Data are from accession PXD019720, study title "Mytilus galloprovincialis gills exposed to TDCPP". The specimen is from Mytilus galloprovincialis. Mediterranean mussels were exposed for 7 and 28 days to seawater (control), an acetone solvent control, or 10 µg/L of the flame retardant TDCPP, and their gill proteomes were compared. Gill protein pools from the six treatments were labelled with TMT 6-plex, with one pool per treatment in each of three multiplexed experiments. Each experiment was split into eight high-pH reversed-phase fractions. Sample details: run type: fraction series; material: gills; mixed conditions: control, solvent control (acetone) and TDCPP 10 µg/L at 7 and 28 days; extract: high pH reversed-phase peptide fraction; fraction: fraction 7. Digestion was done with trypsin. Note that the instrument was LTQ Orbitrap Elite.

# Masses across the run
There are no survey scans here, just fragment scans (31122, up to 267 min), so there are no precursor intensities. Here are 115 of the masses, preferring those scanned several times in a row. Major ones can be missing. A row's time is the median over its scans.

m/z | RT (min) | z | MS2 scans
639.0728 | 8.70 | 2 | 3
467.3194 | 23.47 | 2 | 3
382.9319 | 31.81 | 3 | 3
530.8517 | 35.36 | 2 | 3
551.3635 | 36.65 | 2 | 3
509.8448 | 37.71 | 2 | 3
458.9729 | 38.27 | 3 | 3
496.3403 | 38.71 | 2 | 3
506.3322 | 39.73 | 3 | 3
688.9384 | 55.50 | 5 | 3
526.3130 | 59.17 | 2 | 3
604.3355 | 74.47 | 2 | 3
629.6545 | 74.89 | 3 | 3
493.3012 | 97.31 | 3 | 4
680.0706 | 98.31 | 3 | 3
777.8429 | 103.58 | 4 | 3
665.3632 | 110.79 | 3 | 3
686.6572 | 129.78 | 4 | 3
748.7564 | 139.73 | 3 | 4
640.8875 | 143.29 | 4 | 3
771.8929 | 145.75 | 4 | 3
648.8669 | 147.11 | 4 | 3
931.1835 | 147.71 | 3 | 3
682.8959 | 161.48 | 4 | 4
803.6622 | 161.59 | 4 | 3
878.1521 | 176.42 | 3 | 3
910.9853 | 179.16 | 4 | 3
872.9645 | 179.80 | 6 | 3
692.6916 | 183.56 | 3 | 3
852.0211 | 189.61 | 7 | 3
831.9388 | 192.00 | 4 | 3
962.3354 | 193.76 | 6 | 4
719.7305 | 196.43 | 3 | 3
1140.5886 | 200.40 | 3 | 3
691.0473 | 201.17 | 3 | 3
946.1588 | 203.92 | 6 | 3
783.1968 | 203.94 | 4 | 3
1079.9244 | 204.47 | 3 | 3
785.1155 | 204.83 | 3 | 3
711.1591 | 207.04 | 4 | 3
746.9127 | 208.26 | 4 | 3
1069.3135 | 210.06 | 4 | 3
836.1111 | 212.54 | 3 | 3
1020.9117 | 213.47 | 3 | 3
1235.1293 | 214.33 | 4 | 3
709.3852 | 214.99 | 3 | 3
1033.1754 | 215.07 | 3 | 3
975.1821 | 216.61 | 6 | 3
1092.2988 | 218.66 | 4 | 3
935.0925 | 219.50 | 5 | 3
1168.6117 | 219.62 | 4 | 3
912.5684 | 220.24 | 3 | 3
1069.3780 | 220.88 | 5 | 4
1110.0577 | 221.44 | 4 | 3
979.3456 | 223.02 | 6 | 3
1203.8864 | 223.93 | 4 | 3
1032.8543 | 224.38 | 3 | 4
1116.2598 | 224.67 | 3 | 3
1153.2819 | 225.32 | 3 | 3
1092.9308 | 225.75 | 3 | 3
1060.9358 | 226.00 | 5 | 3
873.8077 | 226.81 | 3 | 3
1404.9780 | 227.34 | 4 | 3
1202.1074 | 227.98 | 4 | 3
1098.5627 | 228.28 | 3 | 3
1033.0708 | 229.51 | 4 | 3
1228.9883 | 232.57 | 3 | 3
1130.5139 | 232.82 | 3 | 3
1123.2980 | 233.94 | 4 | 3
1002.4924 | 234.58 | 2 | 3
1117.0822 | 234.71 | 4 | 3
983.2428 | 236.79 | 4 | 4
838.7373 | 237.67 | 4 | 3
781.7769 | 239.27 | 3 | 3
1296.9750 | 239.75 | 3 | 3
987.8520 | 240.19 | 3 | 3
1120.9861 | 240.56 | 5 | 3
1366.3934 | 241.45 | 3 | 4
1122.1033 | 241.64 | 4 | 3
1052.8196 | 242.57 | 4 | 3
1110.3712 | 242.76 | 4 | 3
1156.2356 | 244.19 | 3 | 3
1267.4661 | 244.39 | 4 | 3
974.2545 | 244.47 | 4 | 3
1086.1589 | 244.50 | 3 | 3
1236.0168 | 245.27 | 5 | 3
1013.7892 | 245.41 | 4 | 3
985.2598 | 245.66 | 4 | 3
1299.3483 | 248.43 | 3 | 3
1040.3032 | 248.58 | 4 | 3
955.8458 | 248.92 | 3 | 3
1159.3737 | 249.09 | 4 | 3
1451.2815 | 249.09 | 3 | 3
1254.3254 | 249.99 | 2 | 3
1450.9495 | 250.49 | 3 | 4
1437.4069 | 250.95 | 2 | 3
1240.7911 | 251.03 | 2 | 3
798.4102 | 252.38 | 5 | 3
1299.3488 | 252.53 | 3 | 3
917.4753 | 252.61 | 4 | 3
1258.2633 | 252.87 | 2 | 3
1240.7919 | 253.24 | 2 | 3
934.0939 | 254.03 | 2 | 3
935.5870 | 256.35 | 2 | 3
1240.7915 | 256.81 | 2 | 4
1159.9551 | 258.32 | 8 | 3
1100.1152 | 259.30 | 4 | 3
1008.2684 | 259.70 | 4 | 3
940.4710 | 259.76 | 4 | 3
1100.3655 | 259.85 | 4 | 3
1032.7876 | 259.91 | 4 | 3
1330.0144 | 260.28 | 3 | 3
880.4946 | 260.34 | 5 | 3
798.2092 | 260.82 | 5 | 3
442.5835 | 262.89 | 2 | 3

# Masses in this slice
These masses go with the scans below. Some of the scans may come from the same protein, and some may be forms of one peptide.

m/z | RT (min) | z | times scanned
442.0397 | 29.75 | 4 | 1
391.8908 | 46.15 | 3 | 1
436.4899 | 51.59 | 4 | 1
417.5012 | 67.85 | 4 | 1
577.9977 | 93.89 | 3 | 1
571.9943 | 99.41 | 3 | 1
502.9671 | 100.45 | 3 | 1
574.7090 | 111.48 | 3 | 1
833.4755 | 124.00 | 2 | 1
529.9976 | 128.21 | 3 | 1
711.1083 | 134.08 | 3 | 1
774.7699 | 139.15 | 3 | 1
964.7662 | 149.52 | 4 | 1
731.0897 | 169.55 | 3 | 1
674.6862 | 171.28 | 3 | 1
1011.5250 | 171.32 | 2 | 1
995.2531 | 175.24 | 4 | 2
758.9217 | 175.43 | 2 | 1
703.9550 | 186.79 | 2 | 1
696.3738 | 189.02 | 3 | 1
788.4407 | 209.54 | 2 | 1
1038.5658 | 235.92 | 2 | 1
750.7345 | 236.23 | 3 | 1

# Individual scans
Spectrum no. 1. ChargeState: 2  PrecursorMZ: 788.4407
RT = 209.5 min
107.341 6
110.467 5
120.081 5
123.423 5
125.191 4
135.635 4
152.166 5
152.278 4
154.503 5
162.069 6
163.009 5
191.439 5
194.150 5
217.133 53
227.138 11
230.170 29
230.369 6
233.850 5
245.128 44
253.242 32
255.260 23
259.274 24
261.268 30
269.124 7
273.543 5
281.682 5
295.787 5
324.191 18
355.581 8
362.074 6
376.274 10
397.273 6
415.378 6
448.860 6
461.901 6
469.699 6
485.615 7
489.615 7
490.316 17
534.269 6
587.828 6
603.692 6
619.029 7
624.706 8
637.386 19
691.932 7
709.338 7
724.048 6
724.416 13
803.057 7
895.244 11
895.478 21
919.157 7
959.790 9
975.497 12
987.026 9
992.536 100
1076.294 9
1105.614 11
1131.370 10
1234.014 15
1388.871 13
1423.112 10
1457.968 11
Assignments: immonium F 120.081, b2 227.138, cleaved tag 230.170, internal PGN 269.124, b3 324.191, y1 376.274, y2 490.316, y3 637.386, y4 724.416, y6 895.478, y7-17 975.497, y7 992.536, y8 1105.614
Peptide call: (+42.01)-ALPFLPGNSFNK(+229.16)
ID confidence: high, 99%

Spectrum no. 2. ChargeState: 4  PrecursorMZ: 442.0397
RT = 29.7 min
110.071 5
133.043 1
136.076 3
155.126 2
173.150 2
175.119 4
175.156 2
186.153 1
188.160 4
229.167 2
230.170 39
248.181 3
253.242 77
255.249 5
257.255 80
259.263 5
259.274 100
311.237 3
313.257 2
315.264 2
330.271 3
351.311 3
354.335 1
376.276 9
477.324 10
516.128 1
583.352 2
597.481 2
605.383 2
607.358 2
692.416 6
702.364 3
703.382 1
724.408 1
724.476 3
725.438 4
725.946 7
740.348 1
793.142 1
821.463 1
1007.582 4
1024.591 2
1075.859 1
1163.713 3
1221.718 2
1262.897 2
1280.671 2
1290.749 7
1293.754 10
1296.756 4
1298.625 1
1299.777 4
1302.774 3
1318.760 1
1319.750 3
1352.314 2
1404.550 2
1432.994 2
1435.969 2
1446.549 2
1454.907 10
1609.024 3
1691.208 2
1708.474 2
Assignments: cleaved tag 230.170, y1 376.276, y2 477.324, y3 605.383, y4 692.416, y5 821.463
Peptide call: (+229.16)-K(+229.16)K(+229.16)ESQTK(+229.16)
ID confidence: fairly high, 90%

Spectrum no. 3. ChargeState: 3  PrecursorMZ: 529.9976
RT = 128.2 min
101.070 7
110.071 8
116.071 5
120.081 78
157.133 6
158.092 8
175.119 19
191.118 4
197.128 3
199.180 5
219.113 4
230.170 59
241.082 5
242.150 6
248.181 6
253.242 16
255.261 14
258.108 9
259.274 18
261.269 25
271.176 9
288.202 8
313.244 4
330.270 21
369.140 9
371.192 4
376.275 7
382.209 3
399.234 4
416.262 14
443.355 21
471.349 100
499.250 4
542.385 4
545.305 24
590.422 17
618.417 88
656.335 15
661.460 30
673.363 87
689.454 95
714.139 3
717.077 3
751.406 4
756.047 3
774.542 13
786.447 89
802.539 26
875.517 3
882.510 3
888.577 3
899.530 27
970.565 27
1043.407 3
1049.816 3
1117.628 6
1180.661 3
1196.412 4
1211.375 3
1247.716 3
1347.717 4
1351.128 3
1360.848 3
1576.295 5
Assignments: immonium Q 101.070, immonium F 120.081, y1-17 158.092, y1 175.119, internal FA-28 191.118, internal FA 219.113, cleaved tag 230.170, internal IQ 242.150, internal QE 258.108, y2-17 271.176, y2 288.202, a1 330.270, internal IQE 371.192, y3-17 399.234, y3 416.262, a2 443.355, b2 471.349, internal IQEQ 499.250, y4 545.305, a3 590.422, b3 618.417, y5-17 656.335, a4 661.460, y5 673.363, b4 689.454, a5 774.542, y6 786.447, b5 802.539, y7-17 882.510, y7 899.530, y8 970.565, y9 1117.628
Peptide call: K(+229.16)LFAIIQEQLR
ID confidence: fairly high, 95%

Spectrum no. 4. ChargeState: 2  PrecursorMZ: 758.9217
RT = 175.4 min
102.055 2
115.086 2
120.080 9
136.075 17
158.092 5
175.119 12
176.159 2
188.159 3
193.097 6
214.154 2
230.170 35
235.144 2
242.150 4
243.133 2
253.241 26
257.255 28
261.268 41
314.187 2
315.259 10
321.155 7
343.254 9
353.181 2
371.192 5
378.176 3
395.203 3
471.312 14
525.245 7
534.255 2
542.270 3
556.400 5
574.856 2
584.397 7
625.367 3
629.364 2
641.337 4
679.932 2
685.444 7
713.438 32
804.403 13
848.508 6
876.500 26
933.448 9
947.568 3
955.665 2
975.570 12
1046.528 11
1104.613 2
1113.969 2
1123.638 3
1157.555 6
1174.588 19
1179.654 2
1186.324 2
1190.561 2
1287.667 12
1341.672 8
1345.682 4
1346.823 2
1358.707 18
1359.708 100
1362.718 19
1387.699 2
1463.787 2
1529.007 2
Assignments: immonium E 102.055, immonium F 120.080, immonium Y 136.075, y1-17 158.092, y1 175.119, internal QL-28 214.154, cleaved tag 230.170, internal QL 242.150, internal LE 243.133, a1 315.259, y2-17 321.155, b1 343.254, internal QLE-18 353.181, internal QLE 371.192, y3-17 378.176, y3 395.203, b2 471.312, y4-17 525.245, internal QLEY 534.255, y4 542.270, a3 556.400, b3 584.397, y5 641.337, a4 685.444, b4 713.438, y6 804.403, a5 848.508, b5 876.500, y7 933.448, b6 975.570, y8 1046.528, y9-17 1157.555, y9 1174.588, b8 1179.654
Peptide call: (+229.16)-LQLEYVFGYR
ID confidence: high, 99%

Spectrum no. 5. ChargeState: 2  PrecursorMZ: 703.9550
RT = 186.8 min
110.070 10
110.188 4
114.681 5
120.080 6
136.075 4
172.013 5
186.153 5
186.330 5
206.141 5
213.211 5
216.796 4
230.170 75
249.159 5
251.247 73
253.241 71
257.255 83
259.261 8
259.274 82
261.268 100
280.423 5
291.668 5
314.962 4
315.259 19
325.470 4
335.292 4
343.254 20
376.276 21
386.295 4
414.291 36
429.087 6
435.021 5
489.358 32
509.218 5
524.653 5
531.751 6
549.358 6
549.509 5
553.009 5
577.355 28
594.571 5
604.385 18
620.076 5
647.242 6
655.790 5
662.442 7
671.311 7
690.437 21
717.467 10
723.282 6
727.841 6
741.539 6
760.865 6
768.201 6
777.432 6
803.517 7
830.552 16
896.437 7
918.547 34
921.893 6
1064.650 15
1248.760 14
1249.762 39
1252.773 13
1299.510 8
Assignments: immonium Y 136.075, cleaved tag 230.170, a1 315.259, b1 343.254, y1 376.276, a2 386.295, b2 414.291, y2 489.358, a3 549.358, b3 577.355, y3 604.385, a4 662.442, b4 690.437, y4 717.467, b5 803.517, y5 830.552, b6 918.547, y7 1064.650
Peptide call: (+229.16)-IAYLLDLK(+229.16)
ID confidence: high, 99%

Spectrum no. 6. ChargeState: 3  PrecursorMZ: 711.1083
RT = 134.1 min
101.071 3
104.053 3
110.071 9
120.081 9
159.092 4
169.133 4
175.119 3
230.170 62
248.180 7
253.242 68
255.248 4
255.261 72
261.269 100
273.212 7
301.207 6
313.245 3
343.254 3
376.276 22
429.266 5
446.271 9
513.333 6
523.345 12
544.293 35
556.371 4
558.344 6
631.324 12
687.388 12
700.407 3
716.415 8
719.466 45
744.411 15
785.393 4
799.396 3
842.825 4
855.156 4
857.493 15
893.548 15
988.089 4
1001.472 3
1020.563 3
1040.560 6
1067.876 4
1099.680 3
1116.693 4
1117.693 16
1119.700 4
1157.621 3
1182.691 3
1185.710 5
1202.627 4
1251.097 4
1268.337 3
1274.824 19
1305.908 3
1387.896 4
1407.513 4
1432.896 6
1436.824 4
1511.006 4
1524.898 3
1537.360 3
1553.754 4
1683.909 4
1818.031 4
Assignments: immonium Q 101.071, immonium F 120.081, cleaved tag 230.170, a1 273.212, b1 301.207, y1 376.276, b2 429.266, y2 523.345, b3 544.293, b4 631.324, a5 716.415, y4 719.466, b5 744.411, b6 857.493, y7 1274.824
Peptide call: (+229.16)-AQN(+0.98)SILPTK(+229.16)PVFK(+229.16)
ID confidence: high, 99%

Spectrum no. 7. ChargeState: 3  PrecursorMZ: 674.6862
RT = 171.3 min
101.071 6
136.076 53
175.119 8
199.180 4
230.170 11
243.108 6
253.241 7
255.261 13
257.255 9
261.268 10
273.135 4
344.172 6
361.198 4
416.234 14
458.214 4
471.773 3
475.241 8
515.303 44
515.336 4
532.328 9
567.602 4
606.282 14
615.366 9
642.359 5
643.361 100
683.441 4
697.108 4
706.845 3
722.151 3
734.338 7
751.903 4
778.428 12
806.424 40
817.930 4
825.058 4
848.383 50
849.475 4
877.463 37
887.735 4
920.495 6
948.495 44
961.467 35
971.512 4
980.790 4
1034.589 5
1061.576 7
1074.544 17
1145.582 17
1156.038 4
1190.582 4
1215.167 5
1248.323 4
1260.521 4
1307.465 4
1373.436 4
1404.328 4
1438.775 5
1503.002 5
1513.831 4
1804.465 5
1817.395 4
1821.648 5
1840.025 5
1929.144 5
Assignments: immonium Q 101.071, immonium Y 136.076, y1 175.119, cleaved tag 230.170, internal NQ 243.108, y2-17 344.172, y2 361.198, b2 416.234, y3-17 458.214, y3 475.241, b3 515.303, y4 606.282, a4 615.366, b4 643.361, y5 734.338, a5 778.428, b5 806.424, y6 848.383, b6 877.463, b7 948.495, y7 961.467, b8 1061.576, y8 1074.544, y9 1145.582
Peptide call: (+229.16)-GEVQYAALINQMNWR
ID confidence: high, 99%

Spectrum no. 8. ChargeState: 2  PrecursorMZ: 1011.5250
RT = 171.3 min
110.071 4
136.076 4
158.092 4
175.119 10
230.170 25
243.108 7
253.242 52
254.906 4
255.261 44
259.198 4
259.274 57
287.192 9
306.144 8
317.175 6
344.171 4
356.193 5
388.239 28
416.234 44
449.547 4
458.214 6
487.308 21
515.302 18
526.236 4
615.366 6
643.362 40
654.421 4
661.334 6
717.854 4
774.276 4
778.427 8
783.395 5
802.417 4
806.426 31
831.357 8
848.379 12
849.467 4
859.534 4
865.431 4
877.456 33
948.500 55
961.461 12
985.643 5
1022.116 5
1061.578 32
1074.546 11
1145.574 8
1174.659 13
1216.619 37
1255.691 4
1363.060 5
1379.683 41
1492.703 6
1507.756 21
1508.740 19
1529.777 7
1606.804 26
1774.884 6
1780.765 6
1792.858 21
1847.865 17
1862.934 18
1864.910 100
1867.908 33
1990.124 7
The same neutral mass as scan 7, in a different charge state and at about the same time. The peaks in common include that scan's b6, b7, b8, y1, y6, y7, y8 and y9.
Assignments: immonium Y 136.076, y1-17 158.092, y1 175.119, cleaved tag 230.170, internal NQ 243.108, a1 259.198, b1 287.192, internal YAA 306.144, y2-17 344.171, internal INQ 356.193, a2 388.239, b2 416.234, y3-17 458.214, a3 487.308, b3 515.302, a4 615.366, b4 643.362, a5 778.427, b5 806.426, y6-17 831.357, y6 848.379, a6 849.467, b6 877.456, b7 948.500, y7 961.461, b8 1061.578, y8 1074.546, y9 1145.574, b9 1174.659, y10 1216.619, y11 1379.683, y12 1507.756, b12-18 1529.777, y13 1606.804
Peptide call: (+229.16)-GEVQYAALINQMNWR
ID confidence: high, 99%

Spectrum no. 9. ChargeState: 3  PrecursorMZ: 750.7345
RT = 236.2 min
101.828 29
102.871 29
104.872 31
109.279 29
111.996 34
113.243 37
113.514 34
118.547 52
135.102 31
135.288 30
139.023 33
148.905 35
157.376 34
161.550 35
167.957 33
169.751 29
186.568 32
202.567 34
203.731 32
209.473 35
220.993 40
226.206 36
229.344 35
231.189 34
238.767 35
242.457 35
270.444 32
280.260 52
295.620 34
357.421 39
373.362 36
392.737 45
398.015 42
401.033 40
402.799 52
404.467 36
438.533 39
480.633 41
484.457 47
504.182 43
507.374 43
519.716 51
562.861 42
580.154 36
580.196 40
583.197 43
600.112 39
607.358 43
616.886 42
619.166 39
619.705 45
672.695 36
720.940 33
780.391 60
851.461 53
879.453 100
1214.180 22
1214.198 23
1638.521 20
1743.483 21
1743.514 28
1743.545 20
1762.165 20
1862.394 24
Assignments: y4 607.358, b4 780.391, a5 851.461, b5 879.453
Peptide call: (+229.16)-IC(+57.02)YNVLLEDFFGK(+229.16)SS
ID confidence: low, 40%
Could also be: anything else - low, 60%

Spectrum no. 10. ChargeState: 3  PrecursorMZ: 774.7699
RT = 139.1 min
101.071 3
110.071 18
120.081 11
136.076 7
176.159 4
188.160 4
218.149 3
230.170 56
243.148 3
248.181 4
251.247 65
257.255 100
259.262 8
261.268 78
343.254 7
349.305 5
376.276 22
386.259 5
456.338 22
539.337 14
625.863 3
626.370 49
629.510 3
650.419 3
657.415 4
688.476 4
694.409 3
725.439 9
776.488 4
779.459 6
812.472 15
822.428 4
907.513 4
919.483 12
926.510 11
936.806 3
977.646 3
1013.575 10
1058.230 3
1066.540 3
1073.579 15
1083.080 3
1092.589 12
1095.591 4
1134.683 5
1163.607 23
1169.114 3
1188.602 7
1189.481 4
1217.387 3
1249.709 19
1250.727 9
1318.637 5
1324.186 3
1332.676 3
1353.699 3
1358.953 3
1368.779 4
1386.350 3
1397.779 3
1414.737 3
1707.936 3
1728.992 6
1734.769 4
Assignments: immonium F 120.081, immonium Y 136.076, cleaved tag 230.170, y1 376.276, y2 539.337, y3 626.370, b2 688.476, y4 725.439, y5 812.472, y6 926.510, y7 1073.579, b6 1134.683, y8 1188.602, b7 1249.709
Peptide call: (+229.16)-TK(+229.16)FGIEDFNSVSYK(+229.16)
ID confidence: high, 99%

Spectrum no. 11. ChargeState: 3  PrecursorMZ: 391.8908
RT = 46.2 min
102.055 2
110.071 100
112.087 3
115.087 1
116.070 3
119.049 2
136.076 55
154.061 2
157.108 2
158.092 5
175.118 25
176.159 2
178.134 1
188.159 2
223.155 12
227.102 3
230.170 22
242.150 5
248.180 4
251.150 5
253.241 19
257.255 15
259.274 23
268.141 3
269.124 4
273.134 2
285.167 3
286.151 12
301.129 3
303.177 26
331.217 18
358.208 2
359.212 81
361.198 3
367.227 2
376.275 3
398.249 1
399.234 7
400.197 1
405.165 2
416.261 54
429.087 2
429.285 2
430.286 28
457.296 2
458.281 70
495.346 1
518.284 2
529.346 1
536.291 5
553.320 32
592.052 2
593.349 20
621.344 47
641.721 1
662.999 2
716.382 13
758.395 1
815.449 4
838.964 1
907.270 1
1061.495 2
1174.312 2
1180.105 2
Assignments: immonium E 102.055, immonium H 110.071, immonium R-17 112.087, immonium Y 136.076, y1-18 157.108, y1-17 158.092, y1 175.118, internal HI-28 223.155, cleaved tag 230.170, internal IQ 242.150, internal HI 251.150, internal YH-28 273.134, y2-18 285.167, y2-17 286.151, internal YH 301.129, y2 303.177, a1 331.217, b1 359.212, y3-18 398.249, y3-17 399.234, internal VYH 400.197, y3 416.261, a2 430.286, b2 458.281, y4-17 536.291, y4 553.320, a3 593.349, b3 621.344, y5 716.382, b4 758.395, y6 815.449
Peptide call: (+229.16)-EVYHIQR
ID confidence: high, 99%

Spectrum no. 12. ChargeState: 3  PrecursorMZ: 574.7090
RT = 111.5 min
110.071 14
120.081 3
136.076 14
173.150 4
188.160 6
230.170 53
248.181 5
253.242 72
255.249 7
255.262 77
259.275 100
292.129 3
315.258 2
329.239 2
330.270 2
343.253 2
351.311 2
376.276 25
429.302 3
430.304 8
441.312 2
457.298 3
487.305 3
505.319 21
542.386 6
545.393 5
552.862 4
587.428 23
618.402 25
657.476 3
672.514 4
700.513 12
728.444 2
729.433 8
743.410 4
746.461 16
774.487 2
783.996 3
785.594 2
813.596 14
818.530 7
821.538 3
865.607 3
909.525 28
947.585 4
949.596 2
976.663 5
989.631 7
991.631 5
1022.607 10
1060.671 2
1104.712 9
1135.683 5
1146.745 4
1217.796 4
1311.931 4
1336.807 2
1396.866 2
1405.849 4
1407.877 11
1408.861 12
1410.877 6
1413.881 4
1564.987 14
Assignments: immonium Y 136.076, cleaved tag 230.170, y1 376.276, y2-18 487.305, y2 505.319, b5^2+ 552.862, b1 587.428, y3 618.402, a2 672.514, b2 700.513, y4-18 728.444, y4-17 729.433, y4 746.461, a3 785.594, b3 813.596, y5 909.525, b4 976.663, y6 1022.607, b5 1104.712, y7 1135.683, b6 1217.796
Peptide call: (+229.16)-K(+229.16)IIYQLEK(+229.16)
ID confidence: high, 99%

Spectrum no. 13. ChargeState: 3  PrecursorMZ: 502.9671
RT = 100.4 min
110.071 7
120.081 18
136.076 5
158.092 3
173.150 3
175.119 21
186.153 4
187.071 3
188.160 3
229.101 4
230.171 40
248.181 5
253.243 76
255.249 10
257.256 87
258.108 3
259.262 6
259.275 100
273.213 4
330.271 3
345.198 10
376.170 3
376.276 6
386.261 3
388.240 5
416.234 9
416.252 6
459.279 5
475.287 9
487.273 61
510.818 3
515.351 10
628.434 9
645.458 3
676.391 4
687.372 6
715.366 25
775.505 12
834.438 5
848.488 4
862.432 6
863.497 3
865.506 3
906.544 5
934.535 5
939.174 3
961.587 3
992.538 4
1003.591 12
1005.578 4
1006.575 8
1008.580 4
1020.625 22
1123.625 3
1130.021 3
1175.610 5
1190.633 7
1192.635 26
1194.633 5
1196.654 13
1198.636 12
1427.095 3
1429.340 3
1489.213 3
Assignments: immonium F 120.081, y1-17 158.092, y1 175.119, cleaved tag 230.171, b1 345.198, internal PMF 376.170, a2 388.240, b2 416.234, a3 459.279, b3 487.273, y6^2+ 510.818, y2-17 515.351, y3-17 628.434, y3 645.458, a5 687.372, b5 715.366, y4-17 775.505, a6 834.438, b6 862.432, y5-17 906.544, y6-17 1003.591, y6 1020.625
Peptide call: (+229.16)-DAAPMFLK(+229.16)R
ID confidence: high, 99%

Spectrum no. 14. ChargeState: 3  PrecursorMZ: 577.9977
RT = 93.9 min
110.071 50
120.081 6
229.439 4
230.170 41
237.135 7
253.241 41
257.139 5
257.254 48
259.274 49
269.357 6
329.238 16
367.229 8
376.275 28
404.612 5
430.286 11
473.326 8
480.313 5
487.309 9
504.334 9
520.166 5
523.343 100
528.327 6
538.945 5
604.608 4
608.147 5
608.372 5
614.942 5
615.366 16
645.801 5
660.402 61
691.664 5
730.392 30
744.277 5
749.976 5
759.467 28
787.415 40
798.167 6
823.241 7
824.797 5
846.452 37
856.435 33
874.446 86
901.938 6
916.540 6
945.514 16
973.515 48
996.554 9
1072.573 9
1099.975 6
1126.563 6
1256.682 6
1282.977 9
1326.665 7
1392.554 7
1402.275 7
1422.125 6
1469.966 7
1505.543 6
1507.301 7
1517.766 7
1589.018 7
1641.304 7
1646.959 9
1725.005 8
Assignments: immonium H 110.071, immonium F 120.081, cleaved tag 230.170, internal VH 237.135, b1 329.238, y1 376.275, b2 430.286, b3 487.309, y2 523.343, b4 615.366, y3 660.402, b5 730.392, y4 759.467, b6 787.415, a7 846.452, b7-18 856.435, b7 874.446, a8 945.514, b8 973.515, b9 1072.573
Peptide call: (+229.16)-VTGQDGSVVHFK(+229.16)
ID confidence: high, 99%

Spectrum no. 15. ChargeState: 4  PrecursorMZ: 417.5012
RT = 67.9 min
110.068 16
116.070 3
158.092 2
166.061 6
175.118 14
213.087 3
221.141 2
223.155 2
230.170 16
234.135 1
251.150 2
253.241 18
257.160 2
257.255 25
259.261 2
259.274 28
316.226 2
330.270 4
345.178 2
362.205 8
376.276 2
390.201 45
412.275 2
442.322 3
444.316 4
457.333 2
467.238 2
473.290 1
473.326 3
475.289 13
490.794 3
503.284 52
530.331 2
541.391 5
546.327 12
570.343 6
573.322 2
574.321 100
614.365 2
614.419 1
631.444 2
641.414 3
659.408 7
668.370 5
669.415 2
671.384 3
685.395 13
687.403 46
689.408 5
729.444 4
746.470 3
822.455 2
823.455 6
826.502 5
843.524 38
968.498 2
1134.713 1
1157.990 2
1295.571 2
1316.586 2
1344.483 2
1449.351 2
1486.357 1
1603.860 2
Assignments: y1-17 158.092, y1 175.118, internal PD 213.087, internal IH-28 223.155, cleaved tag 230.170, internal IH 251.150, y2-17 257.160, y3^2+ 316.226, a1 362.205, b1 390.201, internal K(+229.16)V 457.333, internal DK(+229.16) 473.290, a2 475.289, y6^2+ 490.794, b2 503.284, a3 546.327, internal PDK(+229.16) 570.343, b3 574.321, y3-17 614.419, y3 631.444, a4 659.408, internal PDK(+229.16)V 669.415, b4 687.403, y4-17 729.444, y4 746.470, y5-17 826.502, y5 843.524
Peptide call: (+229.16)-C(+57.02)LAIHPDK(+229.16)VR
ID confidence: high, 99%

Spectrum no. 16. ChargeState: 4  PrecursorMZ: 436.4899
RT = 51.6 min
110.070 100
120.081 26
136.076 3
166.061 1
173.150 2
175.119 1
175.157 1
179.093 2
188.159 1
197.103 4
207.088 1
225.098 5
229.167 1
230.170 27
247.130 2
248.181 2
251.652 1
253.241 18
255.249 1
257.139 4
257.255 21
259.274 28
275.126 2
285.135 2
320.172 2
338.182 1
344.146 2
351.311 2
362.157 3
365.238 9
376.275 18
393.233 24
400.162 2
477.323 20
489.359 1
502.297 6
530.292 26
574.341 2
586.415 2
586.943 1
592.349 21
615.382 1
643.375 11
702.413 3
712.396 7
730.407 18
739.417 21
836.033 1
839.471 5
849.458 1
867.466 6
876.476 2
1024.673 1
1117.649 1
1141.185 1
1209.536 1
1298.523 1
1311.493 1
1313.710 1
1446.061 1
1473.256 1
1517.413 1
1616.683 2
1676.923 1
Assignments: immonium H 110.070, immonium F 120.081, immonium Y 136.076, internal SH-28 197.103, internal SH-18 207.088, internal SH 225.098, cleaved tag 230.170, internal HH-28 247.130, internal HF-28 257.139, internal HH 275.126, internal HF 285.135, internal HLS-18 320.172, internal HLS 338.182, internal SHH-18 344.146, internal SHH 362.157, a1 365.238, y1 376.275, b1 393.233, internal HFD 400.162, y2 477.323, a2 502.297, b2 530.292, y3-18 574.341, y3 592.349, a3 615.382, b3 643.375, a4 702.413, b4-18 712.396, b4 730.407, y4 739.417, a5 839.471, b5-18 849.458, b5 867.466, y5 876.476
Peptide call: (+229.16)-YHLSHHFDTK(+229.16)
ID confidence: high, 99%

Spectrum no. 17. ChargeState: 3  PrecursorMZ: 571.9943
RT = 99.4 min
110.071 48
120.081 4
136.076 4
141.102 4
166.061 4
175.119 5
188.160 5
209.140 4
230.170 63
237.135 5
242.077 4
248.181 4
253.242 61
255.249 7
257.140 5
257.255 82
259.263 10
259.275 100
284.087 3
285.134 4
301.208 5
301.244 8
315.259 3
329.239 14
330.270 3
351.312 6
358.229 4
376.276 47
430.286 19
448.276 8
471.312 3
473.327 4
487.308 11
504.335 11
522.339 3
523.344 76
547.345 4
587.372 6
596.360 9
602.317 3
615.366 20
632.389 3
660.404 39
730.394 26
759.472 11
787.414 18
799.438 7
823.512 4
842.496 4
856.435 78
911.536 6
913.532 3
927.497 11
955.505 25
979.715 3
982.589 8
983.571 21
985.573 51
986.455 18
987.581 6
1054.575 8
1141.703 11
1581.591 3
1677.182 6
Against scan 14, the neutral mass is about 18.01 Da lighter. The peaks in common include scan 14's b3, b4, b5, b6, y1, y2, y3 and y4. Moved by the same mass: scan 14's b7 to 856.435, b8 to 955.505, b9 to 1054.575.
Assignments: immonium H 110.071, immonium F 120.081, internal VH-28 209.140, cleaved tag 230.170, internal VH 237.135, internal DGS(-18.01) 242.077, internal HF-28 257.140, internal HF 285.134, a1 301.244, b1 329.239, y1 376.276, b2 430.286, b3 487.308, y2 523.344, a4 587.372, b4 615.366, y3 660.404, b5 730.394, y4 759.472, b6 787.414, b7 856.435, b8 955.505, b9 1054.575
Peptide call: (+229.16)-VTGQDGS(-18.01)VVHFK(+229.16)
ID confidence: fairly high, 90%

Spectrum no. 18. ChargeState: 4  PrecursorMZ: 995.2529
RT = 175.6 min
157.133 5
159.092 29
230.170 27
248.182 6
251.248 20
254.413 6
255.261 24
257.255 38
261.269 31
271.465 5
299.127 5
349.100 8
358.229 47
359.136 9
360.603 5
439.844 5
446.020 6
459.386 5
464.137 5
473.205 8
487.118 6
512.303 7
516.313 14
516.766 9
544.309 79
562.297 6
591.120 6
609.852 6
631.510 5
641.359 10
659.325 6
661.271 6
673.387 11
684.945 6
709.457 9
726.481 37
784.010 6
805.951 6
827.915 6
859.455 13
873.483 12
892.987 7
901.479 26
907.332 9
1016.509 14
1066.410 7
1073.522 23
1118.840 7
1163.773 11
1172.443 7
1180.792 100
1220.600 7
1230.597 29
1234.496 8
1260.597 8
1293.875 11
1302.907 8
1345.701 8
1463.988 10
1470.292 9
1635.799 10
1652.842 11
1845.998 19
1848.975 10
Assignments: immonium W 159.092, cleaved tag 230.170, internal C(+57.02)MG 349.100, b1 358.229, internal N(+0.98)GW 359.136, internal PPYN(+0.98) 473.205, a2 516.313, b2 544.309, b3 641.359, y4-17 709.457, y4 726.481, a5 873.483, b5 901.479, b6 1016.509, b7 1073.522, y6-17 1163.773, y6 1180.792, y7 1293.875, y9 1463.988
Peptide call: (+229.16)-QWPPYN(+0.98)GWGSEEDSLC(+57.02)SC(+57.02)MGLLPK(+229.16)PPK(+229.16)R
ID confidence: fairly high, 90%

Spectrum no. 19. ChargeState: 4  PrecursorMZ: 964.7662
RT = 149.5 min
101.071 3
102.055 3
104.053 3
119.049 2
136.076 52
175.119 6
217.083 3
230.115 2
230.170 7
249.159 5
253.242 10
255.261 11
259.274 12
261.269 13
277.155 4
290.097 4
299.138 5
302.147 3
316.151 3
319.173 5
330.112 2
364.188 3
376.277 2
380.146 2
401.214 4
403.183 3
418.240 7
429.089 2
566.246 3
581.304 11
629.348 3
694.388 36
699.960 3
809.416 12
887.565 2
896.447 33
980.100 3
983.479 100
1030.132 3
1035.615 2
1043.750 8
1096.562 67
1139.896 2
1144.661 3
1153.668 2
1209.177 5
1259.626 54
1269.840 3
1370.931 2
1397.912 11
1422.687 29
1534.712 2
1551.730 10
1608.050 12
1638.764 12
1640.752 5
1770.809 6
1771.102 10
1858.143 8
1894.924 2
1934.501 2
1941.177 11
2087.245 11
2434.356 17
Assignments: immonium Q 101.071, immonium E 102.055, immonium M 104.053, immonium Y 136.076, y1 175.119, internal SE 217.083, internal TQ 230.115, cleaved tag 230.170, internal LY-28 249.159, internal LY 277.155, internal SSD 290.097, y3-17 302.147, internal SDL 316.151, y3 319.173, internal LYS 364.188, internal SEY 380.146, y4-17 401.214, internal LSSD 403.183, y4 418.240, y5 581.304, y6 694.388, y7 809.416, y8 896.447, b11^2+ 980.100, y9 983.479, b12-17^2+ 1035.615, b3 1043.750, y10 1096.562, b15-17^2+ 1209.177, y11 1259.626, b5 1269.840, b6 1397.912, y12 1422.687, y13-17 1534.712, y13 1551.730, b8 1608.050, y14 1638.764, b9 1771.102, b10 1858.143, b11-18 1941.177, b12 2087.245, b15 2434.356
Peptide call: (+229.16)-VK(+229.16)K(+229.16)PEQPLYSTQMSEYYLSSDLYVGSR
ID confidence: high, 99%

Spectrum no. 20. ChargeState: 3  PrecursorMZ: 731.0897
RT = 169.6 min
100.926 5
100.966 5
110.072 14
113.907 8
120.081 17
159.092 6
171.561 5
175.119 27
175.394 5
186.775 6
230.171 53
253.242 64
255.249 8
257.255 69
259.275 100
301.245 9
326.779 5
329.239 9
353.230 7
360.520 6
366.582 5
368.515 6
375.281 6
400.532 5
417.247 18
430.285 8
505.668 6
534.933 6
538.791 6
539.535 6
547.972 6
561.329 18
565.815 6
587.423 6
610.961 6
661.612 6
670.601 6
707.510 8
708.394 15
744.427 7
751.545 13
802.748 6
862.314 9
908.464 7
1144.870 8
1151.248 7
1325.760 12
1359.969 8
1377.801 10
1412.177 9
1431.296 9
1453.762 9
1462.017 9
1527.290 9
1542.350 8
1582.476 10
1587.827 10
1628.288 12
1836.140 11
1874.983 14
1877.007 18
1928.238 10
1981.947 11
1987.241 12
Assignments: immonium F 120.081, y1 175.119, cleaved tag 230.171, a1 301.245, b1 329.239, y3 417.247, b2 430.285, b3 561.329, b4 708.394, y6 744.427
Peptide call: (+229.16)-VTMFPIK(+229.16)GDIVDLER
ID confidence: high, 99%

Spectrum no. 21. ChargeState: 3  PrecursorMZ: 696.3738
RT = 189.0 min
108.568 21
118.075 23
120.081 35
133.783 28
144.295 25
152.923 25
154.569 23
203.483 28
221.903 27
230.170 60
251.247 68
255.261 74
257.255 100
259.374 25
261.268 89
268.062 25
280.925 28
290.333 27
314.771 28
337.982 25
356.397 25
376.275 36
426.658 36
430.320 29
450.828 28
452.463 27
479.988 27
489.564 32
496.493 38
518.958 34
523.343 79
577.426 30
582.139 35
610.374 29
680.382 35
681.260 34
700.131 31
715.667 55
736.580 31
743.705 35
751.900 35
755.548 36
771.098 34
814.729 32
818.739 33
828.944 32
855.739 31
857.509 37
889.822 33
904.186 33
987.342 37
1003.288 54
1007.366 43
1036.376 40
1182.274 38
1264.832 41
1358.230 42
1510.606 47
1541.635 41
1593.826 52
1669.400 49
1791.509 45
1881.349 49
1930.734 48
Assignments: -
Peptide call: no peptide assigned

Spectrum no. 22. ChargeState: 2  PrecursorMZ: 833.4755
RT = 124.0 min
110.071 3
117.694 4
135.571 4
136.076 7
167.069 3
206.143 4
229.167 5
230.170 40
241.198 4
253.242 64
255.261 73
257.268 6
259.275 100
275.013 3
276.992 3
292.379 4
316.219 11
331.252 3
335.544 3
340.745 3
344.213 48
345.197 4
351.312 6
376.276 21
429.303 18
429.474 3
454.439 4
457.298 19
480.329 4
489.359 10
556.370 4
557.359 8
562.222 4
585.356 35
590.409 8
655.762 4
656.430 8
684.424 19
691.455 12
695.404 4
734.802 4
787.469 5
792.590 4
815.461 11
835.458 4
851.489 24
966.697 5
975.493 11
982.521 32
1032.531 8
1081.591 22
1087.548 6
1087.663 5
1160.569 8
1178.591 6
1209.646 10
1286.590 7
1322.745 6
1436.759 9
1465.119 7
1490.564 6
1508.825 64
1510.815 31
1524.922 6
Assignments: cleaved tag 230.170, a1 316.219, b1 344.213, y1 376.276, a2 429.303, b2 457.298, y2 489.359, a3 557.359, b3 585.356, y3 590.409, a4 656.430, b4 684.424, y4 691.455, a5 787.469, b5 815.461, y5 851.489, b6 975.493, y6 982.521, y7 1081.591, b8-17 1160.569, y8 1209.646, y9 1322.745
Peptide call: (+229.16)-NIQVMC(+57.02)TTLK(+229.16)
ID confidence: high, 99%

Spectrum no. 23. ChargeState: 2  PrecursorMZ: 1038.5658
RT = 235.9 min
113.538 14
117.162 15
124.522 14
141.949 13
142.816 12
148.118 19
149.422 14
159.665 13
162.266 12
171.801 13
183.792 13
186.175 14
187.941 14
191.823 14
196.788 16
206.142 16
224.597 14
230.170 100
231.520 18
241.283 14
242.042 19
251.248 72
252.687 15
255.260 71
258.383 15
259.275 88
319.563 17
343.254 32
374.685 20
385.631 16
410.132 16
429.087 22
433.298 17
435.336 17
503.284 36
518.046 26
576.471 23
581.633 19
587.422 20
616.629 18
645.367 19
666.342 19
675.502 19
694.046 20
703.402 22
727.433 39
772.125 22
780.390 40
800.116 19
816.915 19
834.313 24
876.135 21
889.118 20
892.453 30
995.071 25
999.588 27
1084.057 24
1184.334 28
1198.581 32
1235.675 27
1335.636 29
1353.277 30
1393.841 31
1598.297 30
Assignments: cleaved tag 230.170, b1 343.254, y2 433.298, b2 503.284, b3 666.342, y4 727.433, b4 780.390
Peptide call: (+229.16)-IC(+57.02)YNVLLEDFFGK(+229.16)
ID confidence: fairly high, 90%

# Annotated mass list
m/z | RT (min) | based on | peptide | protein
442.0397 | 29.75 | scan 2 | (+229.16)-K(+229.16)K(+229.16)ESQTK(+229.16) | Cilia- and flagella-associated protein 58 central coiled coil domain-containing protein (A0A8B6DNA9)
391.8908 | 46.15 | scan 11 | (+229.16)-EVYHIQR | Cilia- and flagella-associated protein 58 central coiled coil domain-containing protein (A0A8B6DNA9)
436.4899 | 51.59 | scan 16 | (+229.16)-YHLSHHFDTK(+229.16) | EF-hand domain-containing family member C2 (A0A8B6FB46)
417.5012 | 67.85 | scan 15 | (+229.16)-C(+57.02)LAIHPDK(+229.16)VR | Echinoderm microtubule-associated protein-like 1/2 (A0A8B6GYV7)
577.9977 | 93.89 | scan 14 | (+229.16)-VTGQDGSVVHFK(+229.16) | Small ubiquitin-related modifier (A0A8B6BTU3)
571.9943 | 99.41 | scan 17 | (+229.16)-VTGQDGS(-18.01)VVHFK(+229.16) | Small ubiquitin-related modifier (A0A8B6BTU3)
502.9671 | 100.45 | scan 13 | (+229.16)-DAAPMFLK(+229.16)R | EF-hand domain-containing family member C2 (A0A8B6FB46)
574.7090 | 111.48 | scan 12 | (+229.16)-K(+229.16)IIYQLEK(+229.16) | Cilia- and flagella-associated protein 58 central coiled coil domain-containing protein (A0A8B6DNA9)
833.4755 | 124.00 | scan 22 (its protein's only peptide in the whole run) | (+229.16)-NIQVMC(+57.02)TTLK(+229.16) | Uncharacterized protein (A0A8B6ES13) (rests on one peptide)
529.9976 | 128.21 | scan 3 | K(+229.16)LFAIIQEQLR | EF-hand domain-containing family member C2 (A0A8B6FB46)
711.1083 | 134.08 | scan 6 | (+229.16)-AQN(+0.98)SILPTK(+229.16)PVFK(+229.16) | Echinoderm microtubule-associated protein-like 1/2 (A0A8B6GYV7)
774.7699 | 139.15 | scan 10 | (+229.16)-TK(+229.16)FGIEDFNSVSYK(+229.16) | a variant or close relative of EF-hand domain-containing family member C2 (A0A8B6FB46)
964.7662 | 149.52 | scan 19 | (+229.16)-VK(+229.16)K(+229.16)PEQPLYSTQMSEYYLSSDLYVGSR | EF-hand domain-containing family member C2 (A0A8B6FB46)
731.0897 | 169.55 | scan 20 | (+229.16)-VTMFPIK(+229.16)GDIVDLER | Intraflagellar transport protein 172 (A0A8B6CL25)
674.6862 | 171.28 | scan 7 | (+229.16)-GEVQYAALINQMNWR | EF-hand domain-containing family member C2 (A0A8B6FB46)
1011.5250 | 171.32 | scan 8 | (+229.16)-GEVQYAALINQMNWR | EF-hand domain-containing family member C2 (A0A8B6FB46)
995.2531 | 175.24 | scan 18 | (+229.16)-QWPPYN(+0.98)GWGSEEDSLC(+57.02)SC(+57.02)MGLLPK(+229.16)PPK(+229.16)R | EF-hand domain-containing family member C2 (A0A8B6FB46)
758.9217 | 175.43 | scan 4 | (+229.16)-LQLEYVFGYR | Echinoderm microtubule-associated protein-like 1/2 (A0A8B6GYV7)
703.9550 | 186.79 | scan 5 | (+229.16)-IAYLLDLK(+229.16) | Intraflagellar transport protein 172 (A0A8B6CL25)
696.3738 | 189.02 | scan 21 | not assigned | -
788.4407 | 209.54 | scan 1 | (+42.01)-ALPFLPGNSFNK(+229.16) | EF-hand domain-containing family member C2 (A0A8B6FB46)
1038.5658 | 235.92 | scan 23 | (+229.16)-IC(+57.02)YNVLLEDFFGK(+229.16) | EF-hand domain-containing family member C2 (A0A8B6FB46)
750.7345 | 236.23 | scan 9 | (+229.16)-IC(+57.02)YNVLLEDFFGK(+229.16)SS (only a guess) | EF-hand domain-containing family member C2 (A0A8B6FB46), if the peptide is right

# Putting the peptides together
- Scans 1, 3, 7, 8, 10, 13, 16, 18, 19 and 23: 9 peptides of EF-hand domain-containing family member C2 (MGAL_10B086786, A0A8B6FB46) or of its close relatives. Scan 9 may belong here too.
- Scans 2, 11 and 12: 3 peptides of Cilia- and flagella-associated protein 58 central coiled coil domain-containing protein (MGAL_10B051439, A0A8B6DNA9). These scans cover residues 434-441, 683-689 and 832-838 of its 876 residues.
- Scans 4, 6 and 15: 3 peptides of Echinoderm microtubule-associated protein-like 1/2 (MGAL_10B062815, A0A8B6GYV7). These scans cover residues 60-72, 195-204 and 249-258 of its 535 residues.
- Scans 5 and 20: 2 peptides of Intraflagellar transport protein 172 (MGAL_10B023766, A0A8B6CL25). These scans cover residues 459-466 and 558-572 of its 943 residues.